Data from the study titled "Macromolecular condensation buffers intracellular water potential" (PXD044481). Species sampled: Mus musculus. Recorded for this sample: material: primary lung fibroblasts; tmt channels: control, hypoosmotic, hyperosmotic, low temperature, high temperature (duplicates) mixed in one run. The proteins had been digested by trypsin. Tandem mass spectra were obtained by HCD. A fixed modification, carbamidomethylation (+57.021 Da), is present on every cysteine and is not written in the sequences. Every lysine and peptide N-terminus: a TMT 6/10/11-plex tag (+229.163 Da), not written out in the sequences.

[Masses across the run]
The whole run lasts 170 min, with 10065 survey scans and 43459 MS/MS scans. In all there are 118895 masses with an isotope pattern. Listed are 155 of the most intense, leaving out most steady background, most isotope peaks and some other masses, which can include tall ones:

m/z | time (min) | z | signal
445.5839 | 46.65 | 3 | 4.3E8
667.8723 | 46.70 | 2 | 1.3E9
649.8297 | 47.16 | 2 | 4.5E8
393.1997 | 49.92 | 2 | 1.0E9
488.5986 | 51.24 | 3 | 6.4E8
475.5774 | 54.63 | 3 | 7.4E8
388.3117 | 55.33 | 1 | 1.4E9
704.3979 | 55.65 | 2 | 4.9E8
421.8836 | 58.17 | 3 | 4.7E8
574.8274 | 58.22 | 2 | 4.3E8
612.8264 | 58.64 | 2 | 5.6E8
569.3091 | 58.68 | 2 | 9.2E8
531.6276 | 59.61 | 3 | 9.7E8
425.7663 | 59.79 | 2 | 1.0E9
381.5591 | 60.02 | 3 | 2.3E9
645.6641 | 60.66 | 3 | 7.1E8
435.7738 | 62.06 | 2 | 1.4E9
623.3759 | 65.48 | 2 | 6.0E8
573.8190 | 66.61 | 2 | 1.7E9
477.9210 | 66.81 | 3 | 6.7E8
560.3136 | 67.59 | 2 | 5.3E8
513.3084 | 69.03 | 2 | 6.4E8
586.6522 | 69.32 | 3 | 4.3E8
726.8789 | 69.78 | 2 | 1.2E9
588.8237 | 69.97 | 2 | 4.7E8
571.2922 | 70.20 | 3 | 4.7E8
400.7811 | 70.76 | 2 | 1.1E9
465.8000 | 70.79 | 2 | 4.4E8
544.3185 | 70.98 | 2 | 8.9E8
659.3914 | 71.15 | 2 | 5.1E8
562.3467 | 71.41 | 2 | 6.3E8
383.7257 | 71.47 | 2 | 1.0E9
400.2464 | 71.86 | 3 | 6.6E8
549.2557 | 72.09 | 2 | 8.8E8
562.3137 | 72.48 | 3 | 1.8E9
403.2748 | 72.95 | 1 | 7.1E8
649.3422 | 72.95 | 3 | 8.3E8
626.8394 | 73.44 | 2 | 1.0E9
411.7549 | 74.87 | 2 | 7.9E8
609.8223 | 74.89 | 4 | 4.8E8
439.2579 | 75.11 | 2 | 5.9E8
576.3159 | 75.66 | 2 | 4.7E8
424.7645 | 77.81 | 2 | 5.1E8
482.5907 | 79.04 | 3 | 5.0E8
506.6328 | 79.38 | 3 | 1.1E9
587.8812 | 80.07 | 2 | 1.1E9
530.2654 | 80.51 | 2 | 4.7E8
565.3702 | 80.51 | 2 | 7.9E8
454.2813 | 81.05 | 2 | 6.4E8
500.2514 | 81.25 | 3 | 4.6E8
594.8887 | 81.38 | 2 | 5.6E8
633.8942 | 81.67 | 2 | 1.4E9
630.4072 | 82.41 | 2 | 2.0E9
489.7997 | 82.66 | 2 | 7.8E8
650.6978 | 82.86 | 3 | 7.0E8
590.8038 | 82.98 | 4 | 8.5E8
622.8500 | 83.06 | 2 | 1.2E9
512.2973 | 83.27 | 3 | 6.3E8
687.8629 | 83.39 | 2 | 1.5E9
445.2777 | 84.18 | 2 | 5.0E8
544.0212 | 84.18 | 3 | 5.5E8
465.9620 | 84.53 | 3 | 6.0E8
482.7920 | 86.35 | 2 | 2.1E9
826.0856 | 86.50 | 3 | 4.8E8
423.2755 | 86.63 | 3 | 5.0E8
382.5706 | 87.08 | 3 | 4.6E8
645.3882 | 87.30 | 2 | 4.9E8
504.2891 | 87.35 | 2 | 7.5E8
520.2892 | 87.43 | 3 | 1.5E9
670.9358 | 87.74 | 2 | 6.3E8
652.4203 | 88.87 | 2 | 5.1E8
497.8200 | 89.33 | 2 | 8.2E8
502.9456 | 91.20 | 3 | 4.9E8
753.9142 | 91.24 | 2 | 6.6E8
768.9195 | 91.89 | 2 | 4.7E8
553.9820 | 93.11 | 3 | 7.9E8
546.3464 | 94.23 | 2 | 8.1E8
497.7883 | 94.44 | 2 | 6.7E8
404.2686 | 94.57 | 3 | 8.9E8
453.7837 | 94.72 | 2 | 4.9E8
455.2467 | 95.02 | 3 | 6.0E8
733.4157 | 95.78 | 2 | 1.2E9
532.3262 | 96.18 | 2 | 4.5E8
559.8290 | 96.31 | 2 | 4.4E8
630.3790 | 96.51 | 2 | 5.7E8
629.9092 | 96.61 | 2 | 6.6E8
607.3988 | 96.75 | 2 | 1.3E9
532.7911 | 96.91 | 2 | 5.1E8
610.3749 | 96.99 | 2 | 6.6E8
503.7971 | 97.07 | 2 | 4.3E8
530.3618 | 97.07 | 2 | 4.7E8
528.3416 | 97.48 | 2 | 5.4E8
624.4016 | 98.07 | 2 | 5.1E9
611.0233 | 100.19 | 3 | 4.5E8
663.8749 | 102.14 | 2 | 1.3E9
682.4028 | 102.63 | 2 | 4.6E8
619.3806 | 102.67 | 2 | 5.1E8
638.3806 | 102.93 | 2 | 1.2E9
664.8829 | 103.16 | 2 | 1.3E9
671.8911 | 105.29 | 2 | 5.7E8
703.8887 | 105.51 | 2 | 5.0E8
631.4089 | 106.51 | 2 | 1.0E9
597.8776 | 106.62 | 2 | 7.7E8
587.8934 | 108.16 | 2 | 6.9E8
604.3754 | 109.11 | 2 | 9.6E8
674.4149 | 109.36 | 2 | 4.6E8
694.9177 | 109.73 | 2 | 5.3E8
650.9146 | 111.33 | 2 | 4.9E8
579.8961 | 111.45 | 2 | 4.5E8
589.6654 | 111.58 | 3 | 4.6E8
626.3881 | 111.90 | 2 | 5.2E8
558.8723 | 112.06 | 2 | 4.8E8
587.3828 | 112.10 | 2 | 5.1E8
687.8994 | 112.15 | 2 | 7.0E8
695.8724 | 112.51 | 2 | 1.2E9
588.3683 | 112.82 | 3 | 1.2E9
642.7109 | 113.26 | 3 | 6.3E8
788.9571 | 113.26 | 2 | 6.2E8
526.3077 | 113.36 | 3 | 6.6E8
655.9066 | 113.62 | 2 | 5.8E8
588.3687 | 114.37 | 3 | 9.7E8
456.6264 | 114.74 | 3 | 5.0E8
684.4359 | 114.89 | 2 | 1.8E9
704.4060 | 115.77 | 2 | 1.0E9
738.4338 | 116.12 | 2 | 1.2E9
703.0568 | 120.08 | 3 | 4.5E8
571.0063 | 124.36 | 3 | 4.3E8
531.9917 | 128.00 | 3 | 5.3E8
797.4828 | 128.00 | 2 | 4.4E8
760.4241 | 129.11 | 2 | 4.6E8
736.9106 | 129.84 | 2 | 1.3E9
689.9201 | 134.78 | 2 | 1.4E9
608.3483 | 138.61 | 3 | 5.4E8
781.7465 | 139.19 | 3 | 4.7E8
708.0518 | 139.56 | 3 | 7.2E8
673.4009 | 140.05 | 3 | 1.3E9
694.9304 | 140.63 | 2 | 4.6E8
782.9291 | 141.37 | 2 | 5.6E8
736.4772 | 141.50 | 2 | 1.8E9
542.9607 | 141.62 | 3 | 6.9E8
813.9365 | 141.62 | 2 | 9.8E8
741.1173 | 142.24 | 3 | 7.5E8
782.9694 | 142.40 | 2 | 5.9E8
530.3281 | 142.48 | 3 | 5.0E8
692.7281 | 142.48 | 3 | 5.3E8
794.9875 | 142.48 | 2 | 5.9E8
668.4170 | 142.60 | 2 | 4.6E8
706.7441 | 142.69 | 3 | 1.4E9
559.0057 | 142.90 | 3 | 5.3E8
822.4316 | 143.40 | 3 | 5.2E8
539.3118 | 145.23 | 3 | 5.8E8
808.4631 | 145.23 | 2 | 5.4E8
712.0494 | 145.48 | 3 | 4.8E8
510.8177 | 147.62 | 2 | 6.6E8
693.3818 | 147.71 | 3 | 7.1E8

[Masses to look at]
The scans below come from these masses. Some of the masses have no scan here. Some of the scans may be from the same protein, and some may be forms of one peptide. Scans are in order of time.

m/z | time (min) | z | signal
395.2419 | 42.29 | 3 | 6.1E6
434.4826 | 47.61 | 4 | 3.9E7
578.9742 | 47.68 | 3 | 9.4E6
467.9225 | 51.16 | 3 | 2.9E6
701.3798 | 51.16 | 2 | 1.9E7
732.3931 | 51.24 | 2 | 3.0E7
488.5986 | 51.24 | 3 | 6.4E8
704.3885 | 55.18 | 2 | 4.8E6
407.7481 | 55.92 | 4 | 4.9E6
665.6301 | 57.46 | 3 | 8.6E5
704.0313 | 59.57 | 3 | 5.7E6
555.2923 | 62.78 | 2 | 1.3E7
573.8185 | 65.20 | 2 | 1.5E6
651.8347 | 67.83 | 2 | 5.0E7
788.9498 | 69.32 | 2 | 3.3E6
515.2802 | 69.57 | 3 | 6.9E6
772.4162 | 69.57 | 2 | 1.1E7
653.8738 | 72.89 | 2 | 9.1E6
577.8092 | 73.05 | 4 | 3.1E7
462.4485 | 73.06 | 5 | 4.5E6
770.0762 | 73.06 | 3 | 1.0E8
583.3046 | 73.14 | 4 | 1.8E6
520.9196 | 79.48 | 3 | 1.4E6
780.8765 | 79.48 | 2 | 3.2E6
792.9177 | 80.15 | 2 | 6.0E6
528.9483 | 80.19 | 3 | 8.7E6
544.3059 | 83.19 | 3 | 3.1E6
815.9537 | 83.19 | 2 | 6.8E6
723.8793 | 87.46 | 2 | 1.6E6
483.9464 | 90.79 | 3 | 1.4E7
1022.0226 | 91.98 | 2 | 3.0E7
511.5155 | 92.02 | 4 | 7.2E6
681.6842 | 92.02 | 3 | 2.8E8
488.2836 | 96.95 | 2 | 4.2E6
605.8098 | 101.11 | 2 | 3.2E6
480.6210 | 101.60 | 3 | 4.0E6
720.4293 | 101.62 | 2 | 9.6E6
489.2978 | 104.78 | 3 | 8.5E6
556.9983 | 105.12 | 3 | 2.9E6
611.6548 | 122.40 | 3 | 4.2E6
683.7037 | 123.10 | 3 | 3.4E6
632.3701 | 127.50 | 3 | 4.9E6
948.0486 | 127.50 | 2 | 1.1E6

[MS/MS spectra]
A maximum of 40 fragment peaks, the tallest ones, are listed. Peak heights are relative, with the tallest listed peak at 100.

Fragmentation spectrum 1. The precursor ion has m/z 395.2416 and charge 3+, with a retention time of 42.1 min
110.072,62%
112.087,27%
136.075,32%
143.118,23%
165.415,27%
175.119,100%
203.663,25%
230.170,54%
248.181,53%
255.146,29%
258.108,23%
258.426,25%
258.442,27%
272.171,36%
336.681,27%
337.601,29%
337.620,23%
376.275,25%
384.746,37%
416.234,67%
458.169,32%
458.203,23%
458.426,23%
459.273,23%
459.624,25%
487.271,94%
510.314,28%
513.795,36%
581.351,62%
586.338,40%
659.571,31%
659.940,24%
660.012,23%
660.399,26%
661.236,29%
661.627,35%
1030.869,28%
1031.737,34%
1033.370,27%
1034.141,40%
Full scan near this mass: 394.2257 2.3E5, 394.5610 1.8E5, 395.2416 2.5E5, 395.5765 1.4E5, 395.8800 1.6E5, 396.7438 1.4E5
Interpretation: GEAVAVRPR, 99%
Source protein: VPS10 domain-containing receptor SorCS2 (Sorcs2, Q9EPR5)
Assigned peaks: 175.119 -> y1, 272.171 -> y2, 384.746 -> y7++, 416.234 -> b2, 487.271 -> b3, 586.338 -> b4, 255.146 -> y2-NH3, 510.314 -> y4-NH3, 581.351 -> y5-NH3, 459.273 -> a3, 112.087 -> imm. R-NH3, 230.170 -> tag ion

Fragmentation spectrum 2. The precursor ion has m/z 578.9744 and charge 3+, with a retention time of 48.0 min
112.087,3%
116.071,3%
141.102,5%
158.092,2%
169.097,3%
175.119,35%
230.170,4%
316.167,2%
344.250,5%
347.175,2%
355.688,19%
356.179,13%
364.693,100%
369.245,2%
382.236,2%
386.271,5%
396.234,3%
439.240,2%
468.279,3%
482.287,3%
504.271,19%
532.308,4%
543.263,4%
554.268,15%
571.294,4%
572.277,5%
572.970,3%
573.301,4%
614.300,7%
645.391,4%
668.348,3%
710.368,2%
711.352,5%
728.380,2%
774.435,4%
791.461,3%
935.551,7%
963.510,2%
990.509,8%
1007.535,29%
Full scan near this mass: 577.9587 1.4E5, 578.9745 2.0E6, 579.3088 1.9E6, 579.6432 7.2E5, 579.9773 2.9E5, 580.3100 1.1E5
Interpretation: RYIETDPANRDR, 90%
Source protein: Gelsolin (Gsn, P13020)
Assigned peaks: 175.119 -> y1, 316.167 -> y5++, 728.380 -> y6, 364.693 -> y6++, 386.271 -> b1, 791.461 -> b4, 396.234 -> b4++, 1007.535 -> b6, 504.271 -> b6++, 158.092 -> y1-NH3, 543.263 -> y4-NH3, 614.300 -> y5-NH3, 710.368 -> y6-H2O, 711.352 -> y6-NH3, 355.688 -> y6-H2O++, 356.179 -> y6-NH3++, 532.308 -> b2-NH3, 645.391 -> b3-NH3, 774.435 -> b4-NH3, 990.509 -> b6-NH3, 572.970 -> precursor-H2O+++, 573.301 -> precursor-NH3+++, 141.102 -> internal-PA-CO, 169.097 -> internal-PA, 439.240 -> internal-PANR, 554.268 -> internal-PANRD, 112.087 -> imm. R-NH3, 230.170 -> tag ion

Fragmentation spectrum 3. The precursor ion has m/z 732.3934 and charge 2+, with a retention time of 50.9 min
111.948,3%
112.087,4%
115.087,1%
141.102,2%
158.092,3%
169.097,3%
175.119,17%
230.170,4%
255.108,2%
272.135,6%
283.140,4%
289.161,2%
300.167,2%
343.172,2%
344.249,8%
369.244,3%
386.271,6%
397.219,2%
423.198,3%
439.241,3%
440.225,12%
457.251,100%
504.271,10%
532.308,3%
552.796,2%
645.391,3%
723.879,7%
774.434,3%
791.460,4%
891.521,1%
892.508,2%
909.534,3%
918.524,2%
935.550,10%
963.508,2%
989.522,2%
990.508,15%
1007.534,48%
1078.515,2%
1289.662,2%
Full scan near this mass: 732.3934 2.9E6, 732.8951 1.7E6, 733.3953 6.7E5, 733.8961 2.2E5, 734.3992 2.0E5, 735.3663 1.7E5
Compared with scan 2, this peptide measures about 271.13 Da lighter. The peaks in common include that scan's b1, b4, b6, b6++ and y1. Moved by the same mass: that scan's y6 to 457.251 (y4 here).
Interpretation: RYIETDPANR, 99%
Source protein: Gelsolin (Gsn, P13020)
Assigned peaks: 175.119 -> y1, 289.161 -> y2, 457.251 -> y4, 1078.515 -> y9, 386.271 -> b1, 791.460 -> b4, 892.508 -> b5, 1007.534 -> b6, 504.271 -> b6++, 552.796 -> b7++, 1289.662 -> b9, 158.092 -> y1-NH3, 272.135 -> y2-NH3, 343.172 -> y3-NH3, 439.241 -> y4-H2O, 440.225 -> y4-NH3, 532.308 -> b2-NH3, 645.391 -> b3-NH3, 774.434 -> b4-NH3, 989.522 -> b6-H2O, 990.508 -> b6-NH3, 723.879 -> precursor-NH3++, 141.102 -> internal-PA-CO, 169.097 -> internal-PA, 283.140 -> internal-PAN, 112.087 -> imm. R-NH3, 230.170 -> tag ion

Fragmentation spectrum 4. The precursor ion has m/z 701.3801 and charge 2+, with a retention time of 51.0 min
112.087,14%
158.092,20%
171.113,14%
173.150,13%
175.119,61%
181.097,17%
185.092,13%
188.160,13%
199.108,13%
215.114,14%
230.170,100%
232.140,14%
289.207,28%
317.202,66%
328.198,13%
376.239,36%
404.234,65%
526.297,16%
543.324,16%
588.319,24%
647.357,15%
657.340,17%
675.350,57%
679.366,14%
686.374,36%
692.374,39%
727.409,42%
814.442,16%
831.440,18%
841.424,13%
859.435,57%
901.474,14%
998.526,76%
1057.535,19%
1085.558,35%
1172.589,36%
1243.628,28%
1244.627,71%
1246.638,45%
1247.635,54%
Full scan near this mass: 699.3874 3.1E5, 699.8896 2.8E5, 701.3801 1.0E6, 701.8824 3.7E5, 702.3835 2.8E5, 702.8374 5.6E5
Interpretation: SSPSSPSPTLGR, 99%
Source protein: Transmembrane protein 245 (Tmem245, B1AZA5)
Assigned peaks: 175.119 -> y1, 232.140 -> y2, 543.324 -> y5, 727.409 -> y7, 814.442 -> y8, 901.474 -> y9, 998.526 -> y10, 1085.558 -> y11, 317.202 -> b1, 404.234 -> b2, 588.319 -> b4, 675.350 -> b5, 859.435 -> b7, 1057.535 -> b9, 158.092 -> y1-NH3, 215.114 -> y2-NH3, 328.198 -> y3-NH3, 526.297 -> y5-NH3, 657.340 -> b5-H2O, 841.424 -> b7-H2O, 289.207 -> a1, 376.239 -> a2, 647.357 -> a5, 831.440 -> a7, 692.374 -> precursor-H2O++, 171.113 -> internal-LG, 181.097 -> internal-PT-H2O, 185.092 -> internal-SP, 199.108 -> internal-PT, 112.087 -> imm. R-NH3, 230.170 -> tag ion

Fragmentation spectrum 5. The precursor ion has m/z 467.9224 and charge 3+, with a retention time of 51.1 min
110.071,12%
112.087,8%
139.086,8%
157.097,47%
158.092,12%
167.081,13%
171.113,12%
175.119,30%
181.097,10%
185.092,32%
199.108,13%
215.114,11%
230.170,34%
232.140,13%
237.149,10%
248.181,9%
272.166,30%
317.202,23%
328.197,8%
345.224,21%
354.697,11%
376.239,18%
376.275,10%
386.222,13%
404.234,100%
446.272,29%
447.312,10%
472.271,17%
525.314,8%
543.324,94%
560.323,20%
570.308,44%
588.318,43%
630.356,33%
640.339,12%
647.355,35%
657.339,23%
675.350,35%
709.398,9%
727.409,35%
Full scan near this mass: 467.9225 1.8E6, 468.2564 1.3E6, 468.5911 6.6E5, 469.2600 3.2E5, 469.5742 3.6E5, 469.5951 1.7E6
The same neutral mass as scan 4, in a different charge state and at about the same time. Shared peaks include that scan's b1, b2, b4, b5, y1, y2, y5 and y7.
Interpretation: SSPSSPSPTLGR, 99%
Source protein: Transmembrane protein 245 (Tmem245, B1AZA5)
Assigned peaks: 175.119 -> y1, 232.140 -> y2, 345.224 -> y3, 446.272 -> y4, 543.324 -> y5, 272.166 -> y5++, 630.356 -> y6, 727.409 -> y7, 317.202 -> b1, 404.234 -> b2, 588.318 -> b4, 675.350 -> b5, 158.092 -> y1-NH3, 215.114 -> y2-NH3, 328.197 -> y3-NH3, 525.314 -> y5-H2O, 709.398 -> y7-H2O, 386.222 -> b2-H2O, 570.308 -> b4-H2O, 657.339 -> b5-H2O, 376.239 -> a2, 560.323 -> a4, 647.355 -> a5, 157.097 -> internal-SP-CO, 167.081 -> internal-SP-H2O, 171.113 -> internal-LG, 181.097 -> internal-PT-H2O, 185.092 -> internal-SP, 199.108 -> internal-PT, 112.087 -> imm. R-NH3, 230.170 -> tag ion

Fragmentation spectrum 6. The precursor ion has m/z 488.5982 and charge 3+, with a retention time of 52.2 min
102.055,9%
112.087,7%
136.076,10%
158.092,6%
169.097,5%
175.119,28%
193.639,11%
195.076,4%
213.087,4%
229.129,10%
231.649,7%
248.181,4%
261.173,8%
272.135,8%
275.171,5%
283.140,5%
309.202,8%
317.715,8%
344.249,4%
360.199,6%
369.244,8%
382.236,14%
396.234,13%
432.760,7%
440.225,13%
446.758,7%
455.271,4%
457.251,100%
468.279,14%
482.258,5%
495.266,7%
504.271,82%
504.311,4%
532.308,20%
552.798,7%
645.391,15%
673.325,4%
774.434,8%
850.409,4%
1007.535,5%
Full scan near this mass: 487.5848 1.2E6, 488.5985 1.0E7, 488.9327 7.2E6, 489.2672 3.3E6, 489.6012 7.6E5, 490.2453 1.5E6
The same neutral mass as scan 3, in a different charge state. Shared peaks include that scan's b6, b6++, b7++, y1 and y4.
Interpretation: RYIETDPANR, 99%
Source protein: Gelsolin (Gsn, P13020)
Assigned peaks: 175.119 -> y1, 360.199 -> y3, 457.251 -> y4, 229.129 -> y4++, 673.325 -> y6, 193.639 -> b1++, 275.171 -> b2++, 396.234 -> b4++, 446.758 -> b5++, 1007.535 -> b6, 504.271 -> b6++, 552.798 -> b7++, 158.092 -> y1-NH3, 272.135 -> y2-NH3, 440.225 -> y4-NH3, 532.308 -> b2-NH3, 645.391 -> b3-NH3, 774.434 -> b4-NH3, 495.266 -> b6-H2O++, 169.097 -> internal-PA, 213.087 -> internal-DP, 283.140 -> internal-PAN, 102.055 -> imm. E, 112.087 -> imm. R-NH3, 136.076 -> imm. Y

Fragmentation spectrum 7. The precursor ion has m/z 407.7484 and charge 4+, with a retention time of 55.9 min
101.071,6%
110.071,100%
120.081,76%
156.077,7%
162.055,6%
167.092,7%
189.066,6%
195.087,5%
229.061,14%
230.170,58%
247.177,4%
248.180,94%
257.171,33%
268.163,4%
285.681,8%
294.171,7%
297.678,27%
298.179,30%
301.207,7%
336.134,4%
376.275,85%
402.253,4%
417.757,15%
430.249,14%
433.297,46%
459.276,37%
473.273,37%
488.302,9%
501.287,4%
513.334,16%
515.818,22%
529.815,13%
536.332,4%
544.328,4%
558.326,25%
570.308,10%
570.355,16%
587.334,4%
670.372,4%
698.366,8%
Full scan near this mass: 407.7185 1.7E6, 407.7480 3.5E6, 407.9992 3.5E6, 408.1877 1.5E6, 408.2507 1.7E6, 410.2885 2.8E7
Interpretation: DLRLTAGTGHK picked at isotope +1, 30%
Source protein: Nuclear pore complex protein Nup160 (Nup160, Q9Z0W3), if the peptide is right
Assigned peaks: 376.275 -> y1, 513.334 -> y2, 257.171 -> y2++, 570.355 -> y3, 285.681 -> y3++, 110.071 -> imm. H, 230.170 -> tag ion

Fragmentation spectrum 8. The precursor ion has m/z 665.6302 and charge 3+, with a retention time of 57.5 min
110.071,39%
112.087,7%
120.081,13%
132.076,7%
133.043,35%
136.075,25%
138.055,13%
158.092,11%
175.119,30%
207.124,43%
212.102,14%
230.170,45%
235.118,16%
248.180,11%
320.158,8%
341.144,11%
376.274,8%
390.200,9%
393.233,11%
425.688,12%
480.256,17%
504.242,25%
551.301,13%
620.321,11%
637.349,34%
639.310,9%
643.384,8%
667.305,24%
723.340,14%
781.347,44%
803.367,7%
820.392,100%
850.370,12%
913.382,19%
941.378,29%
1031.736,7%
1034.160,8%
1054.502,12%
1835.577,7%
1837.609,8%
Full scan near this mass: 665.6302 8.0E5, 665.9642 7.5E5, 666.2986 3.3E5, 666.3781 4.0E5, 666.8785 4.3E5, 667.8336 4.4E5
Interpretation: CNYNCPHPNEASFR, 99%
Source protein: CCN family member 1 (Ccn1, P18406)
Assigned peaks: 175.119 -> y1, 480.256 -> y4, 723.340 -> y6, 820.392 -> y7, 1054.502 -> y9, 390.200 -> b1, 504.242 -> b2, 667.305 -> b3, 781.347 -> b4, 941.378 -> b5, 158.092 -> y1-NH3, 803.367 -> y7-NH3, 639.310 -> a3, 913.382 -> a5, 207.124 -> internal-PH-CO, 212.102 -> internal-PN, 235.118 -> internal-PH, 341.144 -> internal-PNE, 110.071 -> imm. H, 112.087 -> imm. R-NH3, 120.081 -> imm. F, 133.043 -> imm. C(cam), 136.075 -> imm. Y, 230.170 -> tag ion

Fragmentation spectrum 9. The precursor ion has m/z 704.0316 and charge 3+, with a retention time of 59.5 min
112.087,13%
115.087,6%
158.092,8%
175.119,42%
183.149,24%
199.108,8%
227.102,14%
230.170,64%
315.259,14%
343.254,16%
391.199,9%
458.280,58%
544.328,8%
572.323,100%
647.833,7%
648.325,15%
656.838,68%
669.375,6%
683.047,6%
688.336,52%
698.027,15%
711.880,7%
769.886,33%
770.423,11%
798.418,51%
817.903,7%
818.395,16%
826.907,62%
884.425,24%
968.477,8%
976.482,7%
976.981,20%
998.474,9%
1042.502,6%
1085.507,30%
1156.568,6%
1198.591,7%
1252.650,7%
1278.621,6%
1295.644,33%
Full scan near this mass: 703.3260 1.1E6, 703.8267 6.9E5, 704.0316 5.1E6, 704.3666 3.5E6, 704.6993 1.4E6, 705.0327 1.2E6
Interpretation: LDNPEPISNGRPQSNSR, 90%
Source protein: Presenilin-1 (Psen1, P49769)
Assigned peaks: 175.119 -> y1, 688.336 -> y6, 656.838 -> y12++, 769.886 -> y14++, 826.907 -> y15++, 884.425 -> y16++, 343.254 -> b1, 458.280 -> b2, 572.323 -> b3, 669.375 -> b4, 798.418 -> b5, 711.880 -> b11++, 158.092 -> y1-NH3, 998.474 -> y9-NH3, 1085.507 -> y10-NH3, 1198.591 -> y11-NH3, 1295.644 -> y12-NH3, 647.833 -> y12-H2O++, 648.325 -> y12-NH3++, 817.903 -> y15-H2O++, 818.395 -> y15-NH3++, 315.259 -> a1, 544.328 -> a3, 770.423 -> a5, 698.027 -> precursor-H2O+++, 199.108 -> internal-PE-CO, 227.102 -> internal-PE, 112.087 -> imm. R-NH3, 230.170 -> tag ion

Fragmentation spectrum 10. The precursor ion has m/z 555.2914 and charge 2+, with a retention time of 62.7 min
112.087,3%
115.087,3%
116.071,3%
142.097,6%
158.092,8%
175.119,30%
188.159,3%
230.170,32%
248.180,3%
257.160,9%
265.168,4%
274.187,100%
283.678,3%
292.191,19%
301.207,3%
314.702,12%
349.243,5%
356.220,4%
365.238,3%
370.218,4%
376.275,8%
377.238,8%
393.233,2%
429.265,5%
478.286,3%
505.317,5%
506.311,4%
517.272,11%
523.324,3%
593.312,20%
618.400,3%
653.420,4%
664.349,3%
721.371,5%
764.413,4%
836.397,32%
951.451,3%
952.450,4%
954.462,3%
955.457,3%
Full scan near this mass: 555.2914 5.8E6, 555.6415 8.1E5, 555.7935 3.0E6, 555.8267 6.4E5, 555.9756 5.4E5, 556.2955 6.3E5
Interpretation: FTDAGDVR, 99%
Source protein: VPS10 domain-containing receptor SorCS2 (Sorcs2, Q9EPR5)
Assigned peaks: 175.119 -> y1, 274.187 -> y2, 517.272 -> y5, 377.238 -> b1, 478.286 -> b2, 593.312 -> b3, 664.349 -> b4, 721.371 -> b5, 836.397 -> b6, 158.092 -> y1-NH3, 257.160 -> y2-NH3, 349.243 -> a1, 112.087 -> imm. R-NH3, 230.170 -> tag ion

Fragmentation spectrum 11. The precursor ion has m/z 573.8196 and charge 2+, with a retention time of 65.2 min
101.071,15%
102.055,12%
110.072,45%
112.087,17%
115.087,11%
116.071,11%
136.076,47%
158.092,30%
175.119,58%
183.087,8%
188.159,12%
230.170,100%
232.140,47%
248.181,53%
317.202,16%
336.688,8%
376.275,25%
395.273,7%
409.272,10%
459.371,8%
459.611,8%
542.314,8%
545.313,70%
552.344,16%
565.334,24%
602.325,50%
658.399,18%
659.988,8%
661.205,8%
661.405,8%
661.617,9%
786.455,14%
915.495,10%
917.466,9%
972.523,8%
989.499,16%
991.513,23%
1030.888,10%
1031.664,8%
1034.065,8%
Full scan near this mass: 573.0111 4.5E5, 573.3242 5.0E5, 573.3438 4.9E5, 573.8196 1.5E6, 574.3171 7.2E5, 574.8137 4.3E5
Interpretation: SLDLQEGR, 90%
Source protein: Queuosine-tRNA galactosyltransferase (B3gntl1, Q3U129)
Assigned peaks: 175.119 -> y1, 232.140 -> y2, 602.325 -> y5, 317.202 -> b1, 545.313 -> b3, 658.399 -> b4, 786.455 -> b5, 915.495 -> b6, 972.523 -> b7, 158.092 -> y1-NH3, 101.071 -> imm. Q, 102.055 -> imm. E, 112.087 -> imm. R-NH3, 230.170 -> tag ion

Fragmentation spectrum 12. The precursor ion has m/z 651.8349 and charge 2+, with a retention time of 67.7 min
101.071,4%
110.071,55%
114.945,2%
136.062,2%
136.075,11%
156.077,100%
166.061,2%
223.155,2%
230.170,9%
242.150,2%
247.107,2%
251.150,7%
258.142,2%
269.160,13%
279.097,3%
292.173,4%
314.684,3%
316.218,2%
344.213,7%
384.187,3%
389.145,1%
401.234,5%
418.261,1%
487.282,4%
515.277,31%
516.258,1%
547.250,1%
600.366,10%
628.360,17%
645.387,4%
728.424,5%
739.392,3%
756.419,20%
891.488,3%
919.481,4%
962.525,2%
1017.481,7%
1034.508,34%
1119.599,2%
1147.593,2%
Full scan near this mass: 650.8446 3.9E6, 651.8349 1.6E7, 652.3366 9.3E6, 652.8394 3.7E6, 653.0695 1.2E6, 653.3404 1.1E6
Interpretation: NGNLQYDLH, 99%
Source protein: Gelsolin (Gsn, P13020)
Assigned peaks: 156.077 -> y1, 269.160 -> y2, 384.187 -> y3, 547.250 -> y4, 344.213 -> b1, 401.234 -> b2, 515.277 -> b3, 628.360 -> b4, 756.419 -> b5, 919.481 -> b6, 1034.508 -> b7, 1147.593 -> b8, 251.150 -> y2-H2O, 739.392 -> b5-NH3, 1017.481 -> b7-NH3, 316.218 -> a1, 487.282 -> a3, 600.366 -> a4, 728.424 -> a5, 891.488 -> a6, 1119.599 -> a8, 242.150 -> internal-LQ, 279.097 -> internal-YD, 101.071 -> imm. Q, 110.071 -> imm. H, 136.075 -> imm. Y, 230.170 -> tag ion

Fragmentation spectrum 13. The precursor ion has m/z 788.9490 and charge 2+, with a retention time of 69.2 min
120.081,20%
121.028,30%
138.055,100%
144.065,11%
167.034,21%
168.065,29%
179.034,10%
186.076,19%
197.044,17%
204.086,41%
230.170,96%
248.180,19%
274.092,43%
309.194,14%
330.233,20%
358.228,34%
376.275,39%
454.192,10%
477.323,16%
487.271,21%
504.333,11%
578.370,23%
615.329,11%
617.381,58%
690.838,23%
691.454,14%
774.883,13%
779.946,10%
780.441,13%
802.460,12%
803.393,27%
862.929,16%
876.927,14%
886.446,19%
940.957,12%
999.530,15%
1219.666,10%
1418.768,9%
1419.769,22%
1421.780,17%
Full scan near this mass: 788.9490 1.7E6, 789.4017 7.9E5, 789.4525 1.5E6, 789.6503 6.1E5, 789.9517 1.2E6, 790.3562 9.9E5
Interpretation: QEQGDVLTTK, 99%
Source protein: VPS10 domain-containing receptor SorCS2 (Sorcs2, Q9EPR5)
Assigned peaks: 376.275 -> y1, 477.323 -> y2, 578.370 -> y3, 691.454 -> y4, 1219.666 -> y9, 358.228 -> b1, 487.271 -> b2, 615.329 -> b3, 886.446 -> b6, 999.530 -> b7, 330.233 -> a1, 779.946 -> precursor-H2O++, 780.441 -> precursor-NH3++, 230.170 -> tag ion

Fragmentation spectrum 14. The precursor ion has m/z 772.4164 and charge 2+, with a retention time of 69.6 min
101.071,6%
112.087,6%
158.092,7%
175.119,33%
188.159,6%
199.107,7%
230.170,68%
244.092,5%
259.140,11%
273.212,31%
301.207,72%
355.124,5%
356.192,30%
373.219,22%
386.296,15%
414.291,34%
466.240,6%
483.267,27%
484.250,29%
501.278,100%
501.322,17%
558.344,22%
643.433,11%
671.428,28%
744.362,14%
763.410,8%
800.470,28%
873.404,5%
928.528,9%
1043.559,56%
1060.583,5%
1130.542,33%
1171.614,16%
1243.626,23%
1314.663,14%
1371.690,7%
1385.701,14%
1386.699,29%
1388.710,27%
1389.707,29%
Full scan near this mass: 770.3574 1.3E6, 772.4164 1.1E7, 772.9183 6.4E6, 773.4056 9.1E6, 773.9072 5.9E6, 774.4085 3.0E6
Interpretation: AISGLEQDQPTR, 99%
Source protein: Zinc finger protein ZPR1 (Zpr1, Q62384)
Assigned peaks: 175.119 -> y1, 373.219 -> y3, 501.278 -> y4, 744.362 -> y6, 873.404 -> y7, 1130.542 -> y10, 1243.626 -> y11, 301.207 -> b1, 414.291 -> b2, 501.322 -> b3, 558.344 -> b4, 671.428 -> b5, 800.470 -> b6, 928.528 -> b7, 1043.559 -> b8, 1171.614 -> b9, 158.092 -> y1-NH3, 259.140 -> y2-NH3, 356.192 -> y3-NH3, 483.267 -> y4-H2O, 484.250 -> y4-NH3, 273.212 -> a1, 386.296 -> a2, 643.433 -> a5, 763.410 -> precursor-H2O++, 199.107 -> internal-PT, 244.092 -> internal-QD, 101.071 -> imm. Q, 112.087 -> imm. R-NH3, 230.170 -> tag ion

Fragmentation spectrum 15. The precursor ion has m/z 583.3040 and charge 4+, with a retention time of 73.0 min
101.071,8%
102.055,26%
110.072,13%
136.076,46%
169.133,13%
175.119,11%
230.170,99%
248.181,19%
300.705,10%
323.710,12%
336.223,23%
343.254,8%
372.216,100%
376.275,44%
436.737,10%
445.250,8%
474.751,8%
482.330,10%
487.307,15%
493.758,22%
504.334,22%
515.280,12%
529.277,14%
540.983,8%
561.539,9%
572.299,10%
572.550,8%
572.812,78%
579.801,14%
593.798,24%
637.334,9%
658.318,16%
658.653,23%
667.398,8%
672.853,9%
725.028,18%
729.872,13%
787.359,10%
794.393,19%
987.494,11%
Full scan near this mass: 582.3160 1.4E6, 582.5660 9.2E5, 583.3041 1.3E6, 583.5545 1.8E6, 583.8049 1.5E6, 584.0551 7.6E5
Interpretation: unknown

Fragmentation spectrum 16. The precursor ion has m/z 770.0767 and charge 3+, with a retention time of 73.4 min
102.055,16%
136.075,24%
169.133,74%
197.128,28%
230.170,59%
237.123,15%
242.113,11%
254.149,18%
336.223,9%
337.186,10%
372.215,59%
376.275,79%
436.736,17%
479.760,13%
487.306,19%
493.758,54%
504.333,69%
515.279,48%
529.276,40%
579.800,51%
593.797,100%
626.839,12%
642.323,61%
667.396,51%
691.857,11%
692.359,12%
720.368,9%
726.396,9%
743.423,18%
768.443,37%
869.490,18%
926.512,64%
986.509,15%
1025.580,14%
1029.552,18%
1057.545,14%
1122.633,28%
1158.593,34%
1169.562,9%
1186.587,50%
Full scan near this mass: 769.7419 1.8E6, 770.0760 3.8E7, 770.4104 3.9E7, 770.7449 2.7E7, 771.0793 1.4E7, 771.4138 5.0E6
Interpretation: LREDENAEPVGTTYQK, 99%
Source protein: Drebrin (Dbn1, Q9QXS6)
Assigned peaks: 376.275 -> y1, 504.333 -> y2, 667.396 -> y3, 768.443 -> y4, 869.490 -> y5, 926.512 -> y6, 1025.580 -> y7, 1122.633 -> y8, 743.423 -> b4, 372.215 -> b4++, 436.736 -> b5++, 986.509 -> b6, 493.758 -> b6++, 1057.545 -> b7, 529.276 -> b7++, 1186.587 -> b8, 593.797 -> b8++, 642.323 -> b9++, 691.857 -> b10++, 720.368 -> b11++, 487.306 -> y2-NH3, 726.396 -> b4-NH3, 1169.562 -> b8-NH3, 1029.552 -> a7, 1158.593 -> a8, 169.133 -> internal-PV-CO, 197.128 -> internal-PV, 254.149 -> internal-PVG, 102.055 -> imm. E, 136.075 -> imm. Y, 230.170 -> tag ion, 692.359 -> b10++ M+1

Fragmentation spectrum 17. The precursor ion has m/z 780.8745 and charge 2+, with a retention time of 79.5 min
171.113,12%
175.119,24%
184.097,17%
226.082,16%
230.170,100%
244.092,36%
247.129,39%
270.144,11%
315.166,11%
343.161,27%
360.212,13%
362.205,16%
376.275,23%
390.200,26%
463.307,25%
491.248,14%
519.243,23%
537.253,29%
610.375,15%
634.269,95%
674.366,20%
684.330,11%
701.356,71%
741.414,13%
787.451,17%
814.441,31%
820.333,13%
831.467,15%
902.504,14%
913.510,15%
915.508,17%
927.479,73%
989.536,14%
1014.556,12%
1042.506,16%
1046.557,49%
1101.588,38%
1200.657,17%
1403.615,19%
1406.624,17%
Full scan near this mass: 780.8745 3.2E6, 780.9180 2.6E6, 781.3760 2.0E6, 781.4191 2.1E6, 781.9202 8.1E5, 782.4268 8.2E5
Interpretation: CEDGEMFSK, 99%
Source protein: CCN family member 1 (Ccn1, P18406)
Assigned peaks: 376.275 -> y1, 463.307 -> y2, 610.375 -> y3, 741.414 -> y4, 927.479 -> y6, 1042.506 -> y7, 390.200 -> b1, 519.243 -> b2, 634.269 -> b3, 820.333 -> b5, 362.205 -> a1, 491.248 -> a2, 230.170 -> tag ion

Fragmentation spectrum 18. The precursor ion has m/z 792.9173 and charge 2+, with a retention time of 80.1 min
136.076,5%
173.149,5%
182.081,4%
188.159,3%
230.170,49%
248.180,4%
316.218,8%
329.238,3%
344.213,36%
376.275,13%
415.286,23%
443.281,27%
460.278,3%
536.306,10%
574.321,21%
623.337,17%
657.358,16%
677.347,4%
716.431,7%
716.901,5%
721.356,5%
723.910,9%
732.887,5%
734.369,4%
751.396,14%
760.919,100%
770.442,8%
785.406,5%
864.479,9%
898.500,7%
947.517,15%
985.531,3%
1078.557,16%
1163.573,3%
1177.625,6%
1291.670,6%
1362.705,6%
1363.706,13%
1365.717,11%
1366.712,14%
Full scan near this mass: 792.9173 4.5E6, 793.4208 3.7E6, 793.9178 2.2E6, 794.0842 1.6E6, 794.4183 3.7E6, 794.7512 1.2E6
Interpretation: NVMM[Oxidation]IQSCK, 98%
Source protein: CCN family member 1 (Ccn1, P18406)
Assigned peaks: 376.275 -> y1, 536.306 -> y2, 623.337 -> y3, 751.396 -> y4, 864.479 -> y5, 344.213 -> b1, 443.281 -> b2, 574.321 -> b3, 721.356 -> b4, 734.369 -> y4-NH3, 947.517 -> y6-CH4SO, 1078.557 -> y7-CH4SO, 1177.625 -> y8-CH4SO, 657.358 -> b4-CH4SO, 770.442 -> b5-CH4SO, 898.500 -> b6-CH4SO, 985.531 -> b7-CH4SO, 316.218 -> a1, 415.286 -> a2, 760.919 -> precursor-CH4SO++, 230.170 -> tag ion

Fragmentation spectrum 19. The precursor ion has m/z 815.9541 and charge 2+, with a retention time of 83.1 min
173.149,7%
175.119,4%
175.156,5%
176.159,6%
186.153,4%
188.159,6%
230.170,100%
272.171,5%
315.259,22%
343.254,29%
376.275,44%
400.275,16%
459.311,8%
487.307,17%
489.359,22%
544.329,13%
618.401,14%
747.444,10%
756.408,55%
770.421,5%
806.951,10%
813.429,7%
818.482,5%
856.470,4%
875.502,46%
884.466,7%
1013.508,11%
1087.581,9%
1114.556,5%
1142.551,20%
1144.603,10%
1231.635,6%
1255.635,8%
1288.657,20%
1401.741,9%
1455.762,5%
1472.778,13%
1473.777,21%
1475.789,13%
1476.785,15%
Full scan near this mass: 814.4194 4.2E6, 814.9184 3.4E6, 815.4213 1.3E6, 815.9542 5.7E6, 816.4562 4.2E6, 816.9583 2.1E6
Interpretation: LGSGPDGAEEIK, 99%
Source protein: Ribosomal protein S6 kinase alpha-1 (Rps6ka1, P18653)
Assigned peaks: 376.275 -> y1, 489.359 -> y2, 618.401 -> y3, 747.444 -> y4, 818.482 -> y5, 875.502 -> y6, 1087.581 -> y8, 1144.603 -> y9, 1231.635 -> y10, 1288.657 -> y11, 343.254 -> b1, 400.275 -> b2, 487.307 -> b3, 544.329 -> b4, 756.408 -> b6, 813.429 -> b7, 884.466 -> b8, 1013.508 -> b9, 1142.551 -> b10, 1255.635 -> b11, 315.259 -> a1, 459.311 -> a3, 856.470 -> a8, 1114.556 -> a10, 806.951 -> precursor-H2O++, 230.170 -> tag ion

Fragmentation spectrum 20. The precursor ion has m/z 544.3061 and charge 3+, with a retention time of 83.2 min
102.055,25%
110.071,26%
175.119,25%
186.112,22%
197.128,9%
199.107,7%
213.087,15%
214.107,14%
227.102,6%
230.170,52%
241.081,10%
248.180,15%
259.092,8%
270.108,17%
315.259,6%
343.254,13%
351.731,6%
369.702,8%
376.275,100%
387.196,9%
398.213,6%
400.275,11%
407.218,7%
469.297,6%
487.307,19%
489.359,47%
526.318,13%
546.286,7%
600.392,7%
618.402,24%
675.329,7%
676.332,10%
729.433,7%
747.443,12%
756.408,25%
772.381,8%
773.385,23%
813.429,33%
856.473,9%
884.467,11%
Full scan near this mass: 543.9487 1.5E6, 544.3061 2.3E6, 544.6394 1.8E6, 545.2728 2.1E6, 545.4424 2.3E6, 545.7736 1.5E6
Same neutral mass as scan 19, at another charge and at about the same time. Shared peaks include that scan's b3, b6, b7, b8, y1, y2, y3 and y4.
Interpretation: LGSGPDGAEEIK, 99%
Source protein: Ribosomal protein S6 kinase alpha-1 (Rps6ka1, P18653)
Assigned peaks: 376.275 -> y1, 489.359 -> y2, 618.402 -> y3, 747.443 -> y4, 343.254 -> b1, 400.275 -> b2, 487.307 -> b3, 756.408 -> b6, 813.429 -> b7, 884.467 -> b8, 600.392 -> y3-H2O, 729.433 -> y4-H2O, 469.297 -> b3-H2O, 526.318 -> b4-H2O, 315.259 -> a1, 856.473 -> a8, 213.087 -> internal-PD, 241.081 -> internal-EE-H2O, 259.092 -> internal-EE, 270.108 -> internal-GPD, 102.055 -> imm. E, 230.170 -> tag ion

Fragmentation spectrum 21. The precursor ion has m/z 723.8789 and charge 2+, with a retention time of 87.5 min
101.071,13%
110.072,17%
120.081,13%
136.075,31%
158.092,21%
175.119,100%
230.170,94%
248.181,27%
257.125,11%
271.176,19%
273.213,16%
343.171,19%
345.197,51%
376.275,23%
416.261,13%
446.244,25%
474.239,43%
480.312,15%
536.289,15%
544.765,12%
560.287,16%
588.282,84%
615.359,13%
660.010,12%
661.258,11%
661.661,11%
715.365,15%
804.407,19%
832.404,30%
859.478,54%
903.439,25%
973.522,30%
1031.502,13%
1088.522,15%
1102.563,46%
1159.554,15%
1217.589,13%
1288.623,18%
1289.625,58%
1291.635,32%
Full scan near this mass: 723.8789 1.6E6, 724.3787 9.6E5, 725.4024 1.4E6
Interpretation: DENPFAQGALR, 99%
Source protein: Gelsolin (Gsn, P13020)
Assigned peaks: 175.119 -> y1, 416.261 -> y4, 615.359 -> y6, 859.478 -> y8, 973.522 -> y9, 1102.563 -> y10, 345.197 -> b1, 474.239 -> b2, 588.282 -> b3, 832.404 -> b5, 903.439 -> b6, 1031.502 -> b7, 1088.522 -> b8, 1159.554 -> b9, 158.092 -> y1-NH3, 271.176 -> y2-NH3, 446.244 -> a2, 560.287 -> a3, 804.407 -> a5, 715.365 -> precursor-NH3++, 257.125 -> internal-AQG, 101.071 -> imm. Q, 120.081 -> imm. F, 230.170 -> tag ion

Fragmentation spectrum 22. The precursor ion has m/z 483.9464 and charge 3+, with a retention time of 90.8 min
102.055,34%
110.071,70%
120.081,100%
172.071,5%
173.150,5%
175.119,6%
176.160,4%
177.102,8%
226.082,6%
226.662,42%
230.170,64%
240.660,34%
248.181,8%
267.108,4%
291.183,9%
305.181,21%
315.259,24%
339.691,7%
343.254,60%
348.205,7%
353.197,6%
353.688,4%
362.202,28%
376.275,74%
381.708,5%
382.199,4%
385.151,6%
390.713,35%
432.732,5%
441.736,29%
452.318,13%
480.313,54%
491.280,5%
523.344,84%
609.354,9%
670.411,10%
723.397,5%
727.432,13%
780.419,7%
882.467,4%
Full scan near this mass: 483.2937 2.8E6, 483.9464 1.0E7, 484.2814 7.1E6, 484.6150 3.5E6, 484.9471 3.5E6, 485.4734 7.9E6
Interpretation: IHENGFFK, 99%
Source protein: tRNA N(3)-cytidine methyltransferase METTL2 (Mettl2, Q8BMK1)
Assigned peaks: 376.275 -> y1, 523.344 -> y2, 670.411 -> y3, 727.432 -> y4, 343.254 -> b1, 480.313 -> b2, 240.660 -> b2++, 609.354 -> b3, 305.181 -> b3++, 723.397 -> b4, 362.202 -> b4++, 780.419 -> b5, 390.713 -> b5++, 353.197 -> b4-H2O++, 353.688 -> b4-NH3++, 381.708 -> b5-H2O++, 382.199 -> b5-NH3++, 315.259 -> a1, 452.318 -> a2, 172.071 -> internal-NG, 267.108 -> internal-HE, 102.055 -> imm. E, 110.071 -> imm. H, 120.081 -> imm. F, 230.170 -> tag ion

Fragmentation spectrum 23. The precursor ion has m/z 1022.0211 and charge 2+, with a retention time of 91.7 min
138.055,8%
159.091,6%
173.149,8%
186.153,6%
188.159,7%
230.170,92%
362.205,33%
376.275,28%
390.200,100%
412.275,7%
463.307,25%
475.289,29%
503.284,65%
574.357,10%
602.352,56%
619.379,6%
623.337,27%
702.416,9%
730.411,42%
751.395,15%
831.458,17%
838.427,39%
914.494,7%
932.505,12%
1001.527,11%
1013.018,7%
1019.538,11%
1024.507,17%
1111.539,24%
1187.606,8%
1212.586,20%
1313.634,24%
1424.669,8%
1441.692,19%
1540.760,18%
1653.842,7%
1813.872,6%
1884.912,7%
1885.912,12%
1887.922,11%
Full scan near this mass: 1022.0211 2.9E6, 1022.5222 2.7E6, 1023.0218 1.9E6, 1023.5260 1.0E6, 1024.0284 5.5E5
Interpretation: CIVQTTSWSQCSK, 99%
Source protein: CCN family member 1 (Ccn1, P18406)
Assigned peaks: 376.275 -> y1, 463.307 -> y2, 623.337 -> y3, 751.395 -> y4, 838.427 -> y5, 1024.507 -> y6, 1111.539 -> y7, 1212.586 -> y8, 1313.634 -> y9, 1441.692 -> y10, 1540.760 -> y11, 1653.842 -> y12, 390.200 -> b1, 503.284 -> b2, 602.352 -> b3, 730.411 -> b4, 831.458 -> b5, 932.505 -> b6, 1019.538 -> b7, 1424.669 -> y10-NH3, 914.494 -> b6-H2O, 1001.527 -> b7-H2O, 1187.606 -> b8-H2O, 362.205 -> a1, 475.289 -> a2, 574.357 -> a3, 702.416 -> a4, 1013.018 -> precursor-H2O++, 159.091 -> imm. W, 230.170 -> tag ion

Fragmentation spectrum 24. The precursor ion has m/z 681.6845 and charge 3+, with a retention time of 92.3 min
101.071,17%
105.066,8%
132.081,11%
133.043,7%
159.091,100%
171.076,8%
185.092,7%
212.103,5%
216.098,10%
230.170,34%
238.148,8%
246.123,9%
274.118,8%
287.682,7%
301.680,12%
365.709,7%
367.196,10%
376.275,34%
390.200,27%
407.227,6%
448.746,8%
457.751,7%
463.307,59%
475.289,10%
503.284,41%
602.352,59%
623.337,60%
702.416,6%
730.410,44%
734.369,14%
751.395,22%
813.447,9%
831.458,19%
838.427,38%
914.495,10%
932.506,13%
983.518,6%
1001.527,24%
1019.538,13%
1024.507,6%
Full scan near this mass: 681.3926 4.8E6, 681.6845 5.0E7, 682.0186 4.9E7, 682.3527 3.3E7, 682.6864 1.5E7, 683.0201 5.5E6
Same neutral mass as scan 23, at another charge. Recurring here: that scan's b6, b7, y1, y2, y3, y4, y5 and y6.
Interpretation: CIVQTTSWSQCSK, 99%
Source protein: CCN family member 1 (Ccn1, P18406)
Assigned peaks: 376.275 -> y1, 463.307 -> y2, 623.337 -> y3, 751.395 -> y4, 838.427 -> y5, 1024.507 -> y6, 390.200 -> b1, 503.284 -> b2, 602.352 -> b3, 730.410 -> b4, 831.458 -> b5, 932.506 -> b6, 1019.538 -> b7, 734.369 -> y4-NH3, 367.196 -> y4-H2O++, 813.447 -> b5-H2O, 914.495 -> b6-H2O, 1001.527 -> b7-H2O, 475.289 -> a2, 702.416 -> a4, 216.098 -> internal-SQ, 246.123 -> internal-SW-CO, 274.118 -> internal-SW, 101.071 -> imm. Q, 133.043 -> imm. C(cam), 159.091 -> imm. W, 230.170 -> tag ion

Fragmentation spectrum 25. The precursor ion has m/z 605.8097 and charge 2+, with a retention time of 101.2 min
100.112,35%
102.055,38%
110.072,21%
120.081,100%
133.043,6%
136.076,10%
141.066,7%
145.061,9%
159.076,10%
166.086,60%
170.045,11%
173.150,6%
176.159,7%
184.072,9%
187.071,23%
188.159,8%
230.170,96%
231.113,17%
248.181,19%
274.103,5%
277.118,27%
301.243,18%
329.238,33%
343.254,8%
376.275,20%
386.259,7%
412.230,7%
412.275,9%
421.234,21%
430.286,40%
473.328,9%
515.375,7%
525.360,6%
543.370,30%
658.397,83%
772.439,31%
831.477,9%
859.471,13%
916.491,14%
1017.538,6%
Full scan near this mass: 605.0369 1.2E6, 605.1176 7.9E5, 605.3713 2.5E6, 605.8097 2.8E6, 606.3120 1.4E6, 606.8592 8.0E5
Interpretation: VTLDNSGEF, 99%
Source protein: Endonuclease domain-containing 1 protein (Endod1, Q8C522)
Assigned peaks: 166.086 -> y1, 329.238 -> b1, 430.286 -> b2, 543.370 -> b3, 658.397 -> b4, 772.439 -> b5, 859.471 -> b6, 916.491 -> b7, 277.118 -> y2-H2O, 412.275 -> b2-H2O, 525.360 -> b3-H2O, 301.243 -> a1, 515.375 -> a3, 831.477 -> a6, 145.061 -> internal-SG, 159.076 -> internal-GE-CO, 187.071 -> internal-GE, 274.103 -> internal-SGE, 102.055 -> imm. E, 120.081 -> imm. F, 230.170 -> tag ion

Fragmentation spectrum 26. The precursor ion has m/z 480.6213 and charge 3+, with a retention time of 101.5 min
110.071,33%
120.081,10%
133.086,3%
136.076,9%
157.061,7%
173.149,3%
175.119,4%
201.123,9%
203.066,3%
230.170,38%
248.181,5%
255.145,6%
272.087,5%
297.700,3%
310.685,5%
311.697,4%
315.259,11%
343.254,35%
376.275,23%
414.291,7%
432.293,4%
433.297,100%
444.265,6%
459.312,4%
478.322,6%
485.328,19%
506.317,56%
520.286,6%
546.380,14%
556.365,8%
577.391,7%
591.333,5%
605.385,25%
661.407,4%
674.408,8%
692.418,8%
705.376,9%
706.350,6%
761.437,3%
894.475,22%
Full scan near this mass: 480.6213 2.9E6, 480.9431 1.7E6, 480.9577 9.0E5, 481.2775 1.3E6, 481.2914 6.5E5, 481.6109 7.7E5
Interpretation: LYVSSDLGK, 99%
Source protein: VPS10 domain-containing receptor SorCS2 (Sorcs2, Q9EPR5)
Assigned peaks: 376.275 -> y1, 433.297 -> y2, 546.380 -> y3, 661.407 -> y4, 343.254 -> b1, 506.317 -> b2, 605.385 -> b3, 692.418 -> b4, 894.475 -> b6, 674.408 -> b4-H2O, 761.437 -> b5-H2O, 315.259 -> a1, 478.322 -> a2, 577.391 -> a3, 203.066 -> internal-SD, 136.076 -> imm. Y, 230.170 -> tag ion

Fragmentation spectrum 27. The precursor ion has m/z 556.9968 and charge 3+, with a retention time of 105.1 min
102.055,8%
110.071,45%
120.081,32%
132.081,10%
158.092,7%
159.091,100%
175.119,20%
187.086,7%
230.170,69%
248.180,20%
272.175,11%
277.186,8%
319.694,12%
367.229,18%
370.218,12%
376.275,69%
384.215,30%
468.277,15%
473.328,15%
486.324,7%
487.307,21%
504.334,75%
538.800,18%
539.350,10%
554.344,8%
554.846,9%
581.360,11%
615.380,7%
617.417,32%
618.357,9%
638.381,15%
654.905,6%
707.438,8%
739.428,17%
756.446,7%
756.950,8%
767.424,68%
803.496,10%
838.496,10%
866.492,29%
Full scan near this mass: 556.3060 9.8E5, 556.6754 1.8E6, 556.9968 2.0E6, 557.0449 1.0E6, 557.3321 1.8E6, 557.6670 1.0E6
Interpretation: HTLGEVWIQK, 99%
Source protein: 60S ribosomal export protein NMD3 (Nmd3, Q99L48)
Assigned peaks: 376.275 -> y1, 504.334 -> y2, 617.417 -> y3, 803.496 -> y4, 367.229 -> b1, 468.277 -> b2, 581.360 -> b3, 638.381 -> b4, 319.694 -> b4++, 767.424 -> b5, 384.215 -> b5++, 866.492 -> b6, 486.324 -> y2-H2O, 487.307 -> y2-NH3, 739.428 -> a5, 838.496 -> a6, 102.055 -> imm. E, 110.071 -> imm. H, 159.091 -> imm. W, 230.170 -> tag ion

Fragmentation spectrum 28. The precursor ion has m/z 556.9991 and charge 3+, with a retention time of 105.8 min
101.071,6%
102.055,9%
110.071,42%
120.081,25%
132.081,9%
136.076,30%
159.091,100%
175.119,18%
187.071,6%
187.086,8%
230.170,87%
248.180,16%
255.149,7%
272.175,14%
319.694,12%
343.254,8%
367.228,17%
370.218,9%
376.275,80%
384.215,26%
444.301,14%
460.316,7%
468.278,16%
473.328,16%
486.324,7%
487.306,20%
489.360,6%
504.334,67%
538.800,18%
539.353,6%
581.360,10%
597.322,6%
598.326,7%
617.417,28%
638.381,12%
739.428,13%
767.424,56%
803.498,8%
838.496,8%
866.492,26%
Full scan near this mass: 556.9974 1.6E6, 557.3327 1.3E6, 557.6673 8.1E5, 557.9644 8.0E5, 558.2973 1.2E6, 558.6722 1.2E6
The same precursor as scan 27. Shared peaks include that scan's b4++, b5, b5++, b6, y1, y2, y3 and y4.
Interpretation: HTLGEVWIQK, 99%
Source protein: 60S ribosomal export protein NMD3 (Nmd3, Q99L48)
Assigned peaks: 376.275 -> y1, 504.334 -> y2, 617.417 -> y3, 803.498 -> y4, 367.228 -> b1, 468.278 -> b2, 581.360 -> b3, 638.381 -> b4, 319.694 -> b4++, 767.424 -> b5, 384.215 -> b5++, 866.492 -> b6, 486.324 -> y2-H2O, 487.306 -> y2-NH3, 739.428 -> a5, 838.496 -> a6, 187.071 -> internal-GE, 101.071 -> imm. Q, 102.055 -> imm. E, 110.071 -> imm. H, 159.091 -> imm. W, 230.170 -> tag ion

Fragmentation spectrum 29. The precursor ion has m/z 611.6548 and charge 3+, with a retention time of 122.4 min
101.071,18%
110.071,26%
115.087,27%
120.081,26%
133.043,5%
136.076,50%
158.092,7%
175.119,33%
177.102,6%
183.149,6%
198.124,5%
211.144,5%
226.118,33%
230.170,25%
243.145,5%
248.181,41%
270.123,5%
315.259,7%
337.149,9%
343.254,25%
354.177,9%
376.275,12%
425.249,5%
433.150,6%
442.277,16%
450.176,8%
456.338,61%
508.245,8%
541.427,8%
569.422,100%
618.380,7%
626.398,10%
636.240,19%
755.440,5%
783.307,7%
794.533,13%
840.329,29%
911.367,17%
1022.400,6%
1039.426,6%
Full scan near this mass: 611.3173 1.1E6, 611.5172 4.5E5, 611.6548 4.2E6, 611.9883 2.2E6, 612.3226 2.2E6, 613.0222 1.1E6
Interpretation: LLLPQQAGFGECDR, 99%
Source protein: Endonuclease domain-containing 1 protein (Endod1, Q8C522)
Assigned peaks: 175.119 -> y1, 450.176 -> y3, 636.240 -> y5, 783.307 -> y6, 840.329 -> y7, 911.367 -> y8, 1039.426 -> y9, 343.254 -> b1, 456.338 -> b2, 569.422 -> b3, 794.533 -> b5, 158.092 -> y1-NH3, 433.150 -> y3-NH3, 1022.400 -> y9-NH3, 315.259 -> a1, 541.427 -> a3, 183.149 -> internal-LP-CO, 198.124 -> internal-PQ-CO, 211.144 -> internal-LP, 226.118 -> internal-PQ, 354.177 -> internal-PQQ, 101.071 -> imm. Q, 120.081 -> imm. F, 133.043 -> imm. C(cam), 230.170 -> tag ion

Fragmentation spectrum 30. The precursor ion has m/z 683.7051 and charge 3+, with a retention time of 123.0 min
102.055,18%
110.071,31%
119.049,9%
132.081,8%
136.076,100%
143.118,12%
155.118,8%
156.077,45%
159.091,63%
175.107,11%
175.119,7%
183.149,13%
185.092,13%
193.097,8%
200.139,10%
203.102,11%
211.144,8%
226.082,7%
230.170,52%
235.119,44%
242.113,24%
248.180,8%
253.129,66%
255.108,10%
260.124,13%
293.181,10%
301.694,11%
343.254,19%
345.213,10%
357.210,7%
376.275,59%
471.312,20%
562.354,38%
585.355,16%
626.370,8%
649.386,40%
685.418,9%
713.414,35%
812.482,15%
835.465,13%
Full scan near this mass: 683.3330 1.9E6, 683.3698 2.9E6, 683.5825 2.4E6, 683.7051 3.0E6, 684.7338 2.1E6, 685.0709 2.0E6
Interpretation: LQNQVNGTEWSWK picked at isotope +1, 98%
Source protein: Exportin-1 (Xpo1, Q6P5F9)
Assigned peaks: 376.275 -> y1, 562.354 -> y2, 649.386 -> y3, 835.465 -> y4, 343.254 -> b1, 471.312 -> b2, 585.355 -> b3, 713.414 -> b4, 812.482 -> b5, 685.418 -> a4, 102.055 -> imm. E, 159.091 -> imm. W, 230.170 -> tag ion

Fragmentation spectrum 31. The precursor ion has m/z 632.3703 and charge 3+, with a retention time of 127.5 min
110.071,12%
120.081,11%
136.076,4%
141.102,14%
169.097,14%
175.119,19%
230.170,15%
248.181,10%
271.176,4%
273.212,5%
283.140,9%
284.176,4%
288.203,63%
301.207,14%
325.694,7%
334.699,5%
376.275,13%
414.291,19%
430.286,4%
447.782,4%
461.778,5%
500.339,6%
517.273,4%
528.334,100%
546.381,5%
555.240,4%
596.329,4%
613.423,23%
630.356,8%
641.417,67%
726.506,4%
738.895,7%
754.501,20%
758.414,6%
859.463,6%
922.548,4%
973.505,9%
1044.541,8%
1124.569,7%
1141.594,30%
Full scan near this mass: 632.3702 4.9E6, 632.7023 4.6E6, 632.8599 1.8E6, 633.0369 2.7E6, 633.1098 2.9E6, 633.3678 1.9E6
Interpretation: AINLLPANTQINDIR, 99%
Source protein: Vam6/Vps39-like protein (Vps39, Q8R5L3)
Assigned peaks: 175.119 -> y1, 288.203 -> y2, 517.273 -> y4, 630.356 -> y5, 758.414 -> y6, 859.463 -> y7, 973.505 -> y8, 1044.541 -> y9, 1141.594 -> y10, 301.207 -> b1, 414.291 -> b2, 528.334 -> b3, 641.417 -> b4, 754.501 -> b5, 271.176 -> y2-NH3, 1124.569 -> y10-NH3, 273.212 -> a1, 500.339 -> a3, 613.423 -> a4, 726.506 -> a5, 141.102 -> internal-PA-CO, 169.097 -> internal-PA, 283.140 -> internal-PAN, 230.170 -> tag ion

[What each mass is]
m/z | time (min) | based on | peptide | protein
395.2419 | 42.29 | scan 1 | GEAVAVRPR | Sorcs2
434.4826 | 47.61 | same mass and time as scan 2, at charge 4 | RYIETDPANRDR | Gsn
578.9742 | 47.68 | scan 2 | RYIETDPANRDR | Gsn
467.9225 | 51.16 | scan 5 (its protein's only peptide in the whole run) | SSPSSPSPTLGR | Tmem245 (rests on one peptide)
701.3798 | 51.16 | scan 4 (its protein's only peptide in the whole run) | SSPSSPSPTLGR | Tmem245 (rests on one peptide)
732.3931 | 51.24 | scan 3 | RYIETDPANR | Gsn
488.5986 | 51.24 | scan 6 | RYIETDPANR | Gsn
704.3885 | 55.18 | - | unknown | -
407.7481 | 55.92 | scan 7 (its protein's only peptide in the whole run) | DLRLTAGTGHK picked at isotope +1 (only a guess) | Nup160, if the peptide is right (rests on one peptide)
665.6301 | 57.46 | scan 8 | CNYNCPHPNEASFR | Ccn1
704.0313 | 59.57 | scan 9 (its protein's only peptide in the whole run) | LDNPEPISNGRPQSNSR | Psen1 (rests on one peptide)
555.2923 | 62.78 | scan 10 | FTDAGDVR | Sorcs2
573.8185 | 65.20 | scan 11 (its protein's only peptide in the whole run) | SLDLQEGR | B3gntl1 (rests on one peptide)
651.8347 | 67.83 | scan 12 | NGNLQYDLH | Gsn
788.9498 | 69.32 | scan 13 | QEQGDVLTTK | Sorcs2
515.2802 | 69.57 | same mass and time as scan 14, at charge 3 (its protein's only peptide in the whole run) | AISGLEQDQPTR | Zpr1 (rests on one peptide)
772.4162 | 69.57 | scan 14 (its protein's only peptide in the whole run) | AISGLEQDQPTR | Zpr1 (rests on one peptide)
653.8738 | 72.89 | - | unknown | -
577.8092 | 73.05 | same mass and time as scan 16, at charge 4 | LREDENAEPVGTTYQK | Dbn1
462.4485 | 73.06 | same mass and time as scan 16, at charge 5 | LREDENAEPVGTTYQK | Dbn1
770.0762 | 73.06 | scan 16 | LREDENAEPVGTTYQK | Dbn1
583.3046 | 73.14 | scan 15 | unknown | -
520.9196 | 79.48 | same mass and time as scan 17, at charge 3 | CEDGEMFSK | Ccn1
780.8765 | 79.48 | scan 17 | CEDGEMFSK | Ccn1
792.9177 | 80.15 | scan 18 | NVMM[Oxidation]IQSCK | Ccn1
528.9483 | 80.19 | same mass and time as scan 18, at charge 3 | NVMM[Oxidation]IQSCK | Ccn1
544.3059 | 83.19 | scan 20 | LGSGPDGAEEIK | Rps6ka1
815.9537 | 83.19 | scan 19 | LGSGPDGAEEIK | Rps6ka1
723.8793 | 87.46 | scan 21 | DENPFAQGALR | Gsn
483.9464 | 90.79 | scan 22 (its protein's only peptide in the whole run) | IHENGFFK | Mettl2 (rests on one peptide)
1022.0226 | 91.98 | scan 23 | CIVQTTSWSQCSK | Ccn1
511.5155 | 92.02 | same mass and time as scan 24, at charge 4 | CIVQTTSWSQCSK | Ccn1
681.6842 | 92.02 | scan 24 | CIVQTTSWSQCSK | Ccn1
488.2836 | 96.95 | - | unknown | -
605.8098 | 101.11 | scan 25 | VTLDNSGEF | Endod1
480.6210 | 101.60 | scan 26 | LYVSSDLGK | Sorcs2
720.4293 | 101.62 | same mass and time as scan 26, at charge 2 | LYVSSDLGK | Sorcs2
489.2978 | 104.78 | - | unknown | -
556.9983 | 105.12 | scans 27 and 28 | HTLGEVWIQK | Nmd3
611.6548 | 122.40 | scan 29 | LLLPQQAGFGECDR | Endod1
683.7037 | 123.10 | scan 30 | LQNQVNGTEWSWK picked at isotope +1 | Xpo1
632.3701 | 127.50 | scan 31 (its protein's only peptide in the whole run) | AINLLPANTQINDIR | Vps39 (rests on one peptide)
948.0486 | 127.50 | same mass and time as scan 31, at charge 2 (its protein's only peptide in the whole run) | AINLLPANTQINDIR | Vps39 (rests on one peptide)

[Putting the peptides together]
- Scans 1, 10, 13 and 26: 4 peptides of VPS10 domain-containing receptor SorCS2 (Sorcs2, Q9EPR5). These scans cover residues 272-280, 789-797, 806-815 and 928-935 of its 1159 residues.
- Scans 2, 3, 6, 12 and 21: 4 peptides of Gelsolin (Gsn, P13020). These scans cover residues 103-111, 315-325 and 727-738 of its 780 residues.
- Scans 8, 17, 18, 23 and 24: 4 peptides of CCN family member 1 (Ccn1, P18406). These scans cover residues 227-239 and 335-366 of its 379 residues.
- Scans 25 and 29: 2 peptides of Endonuclease domain-containing 1 protein (Endod1, Q8C522). These scans cover residues 23-36 and 493-501 of its 501 residues.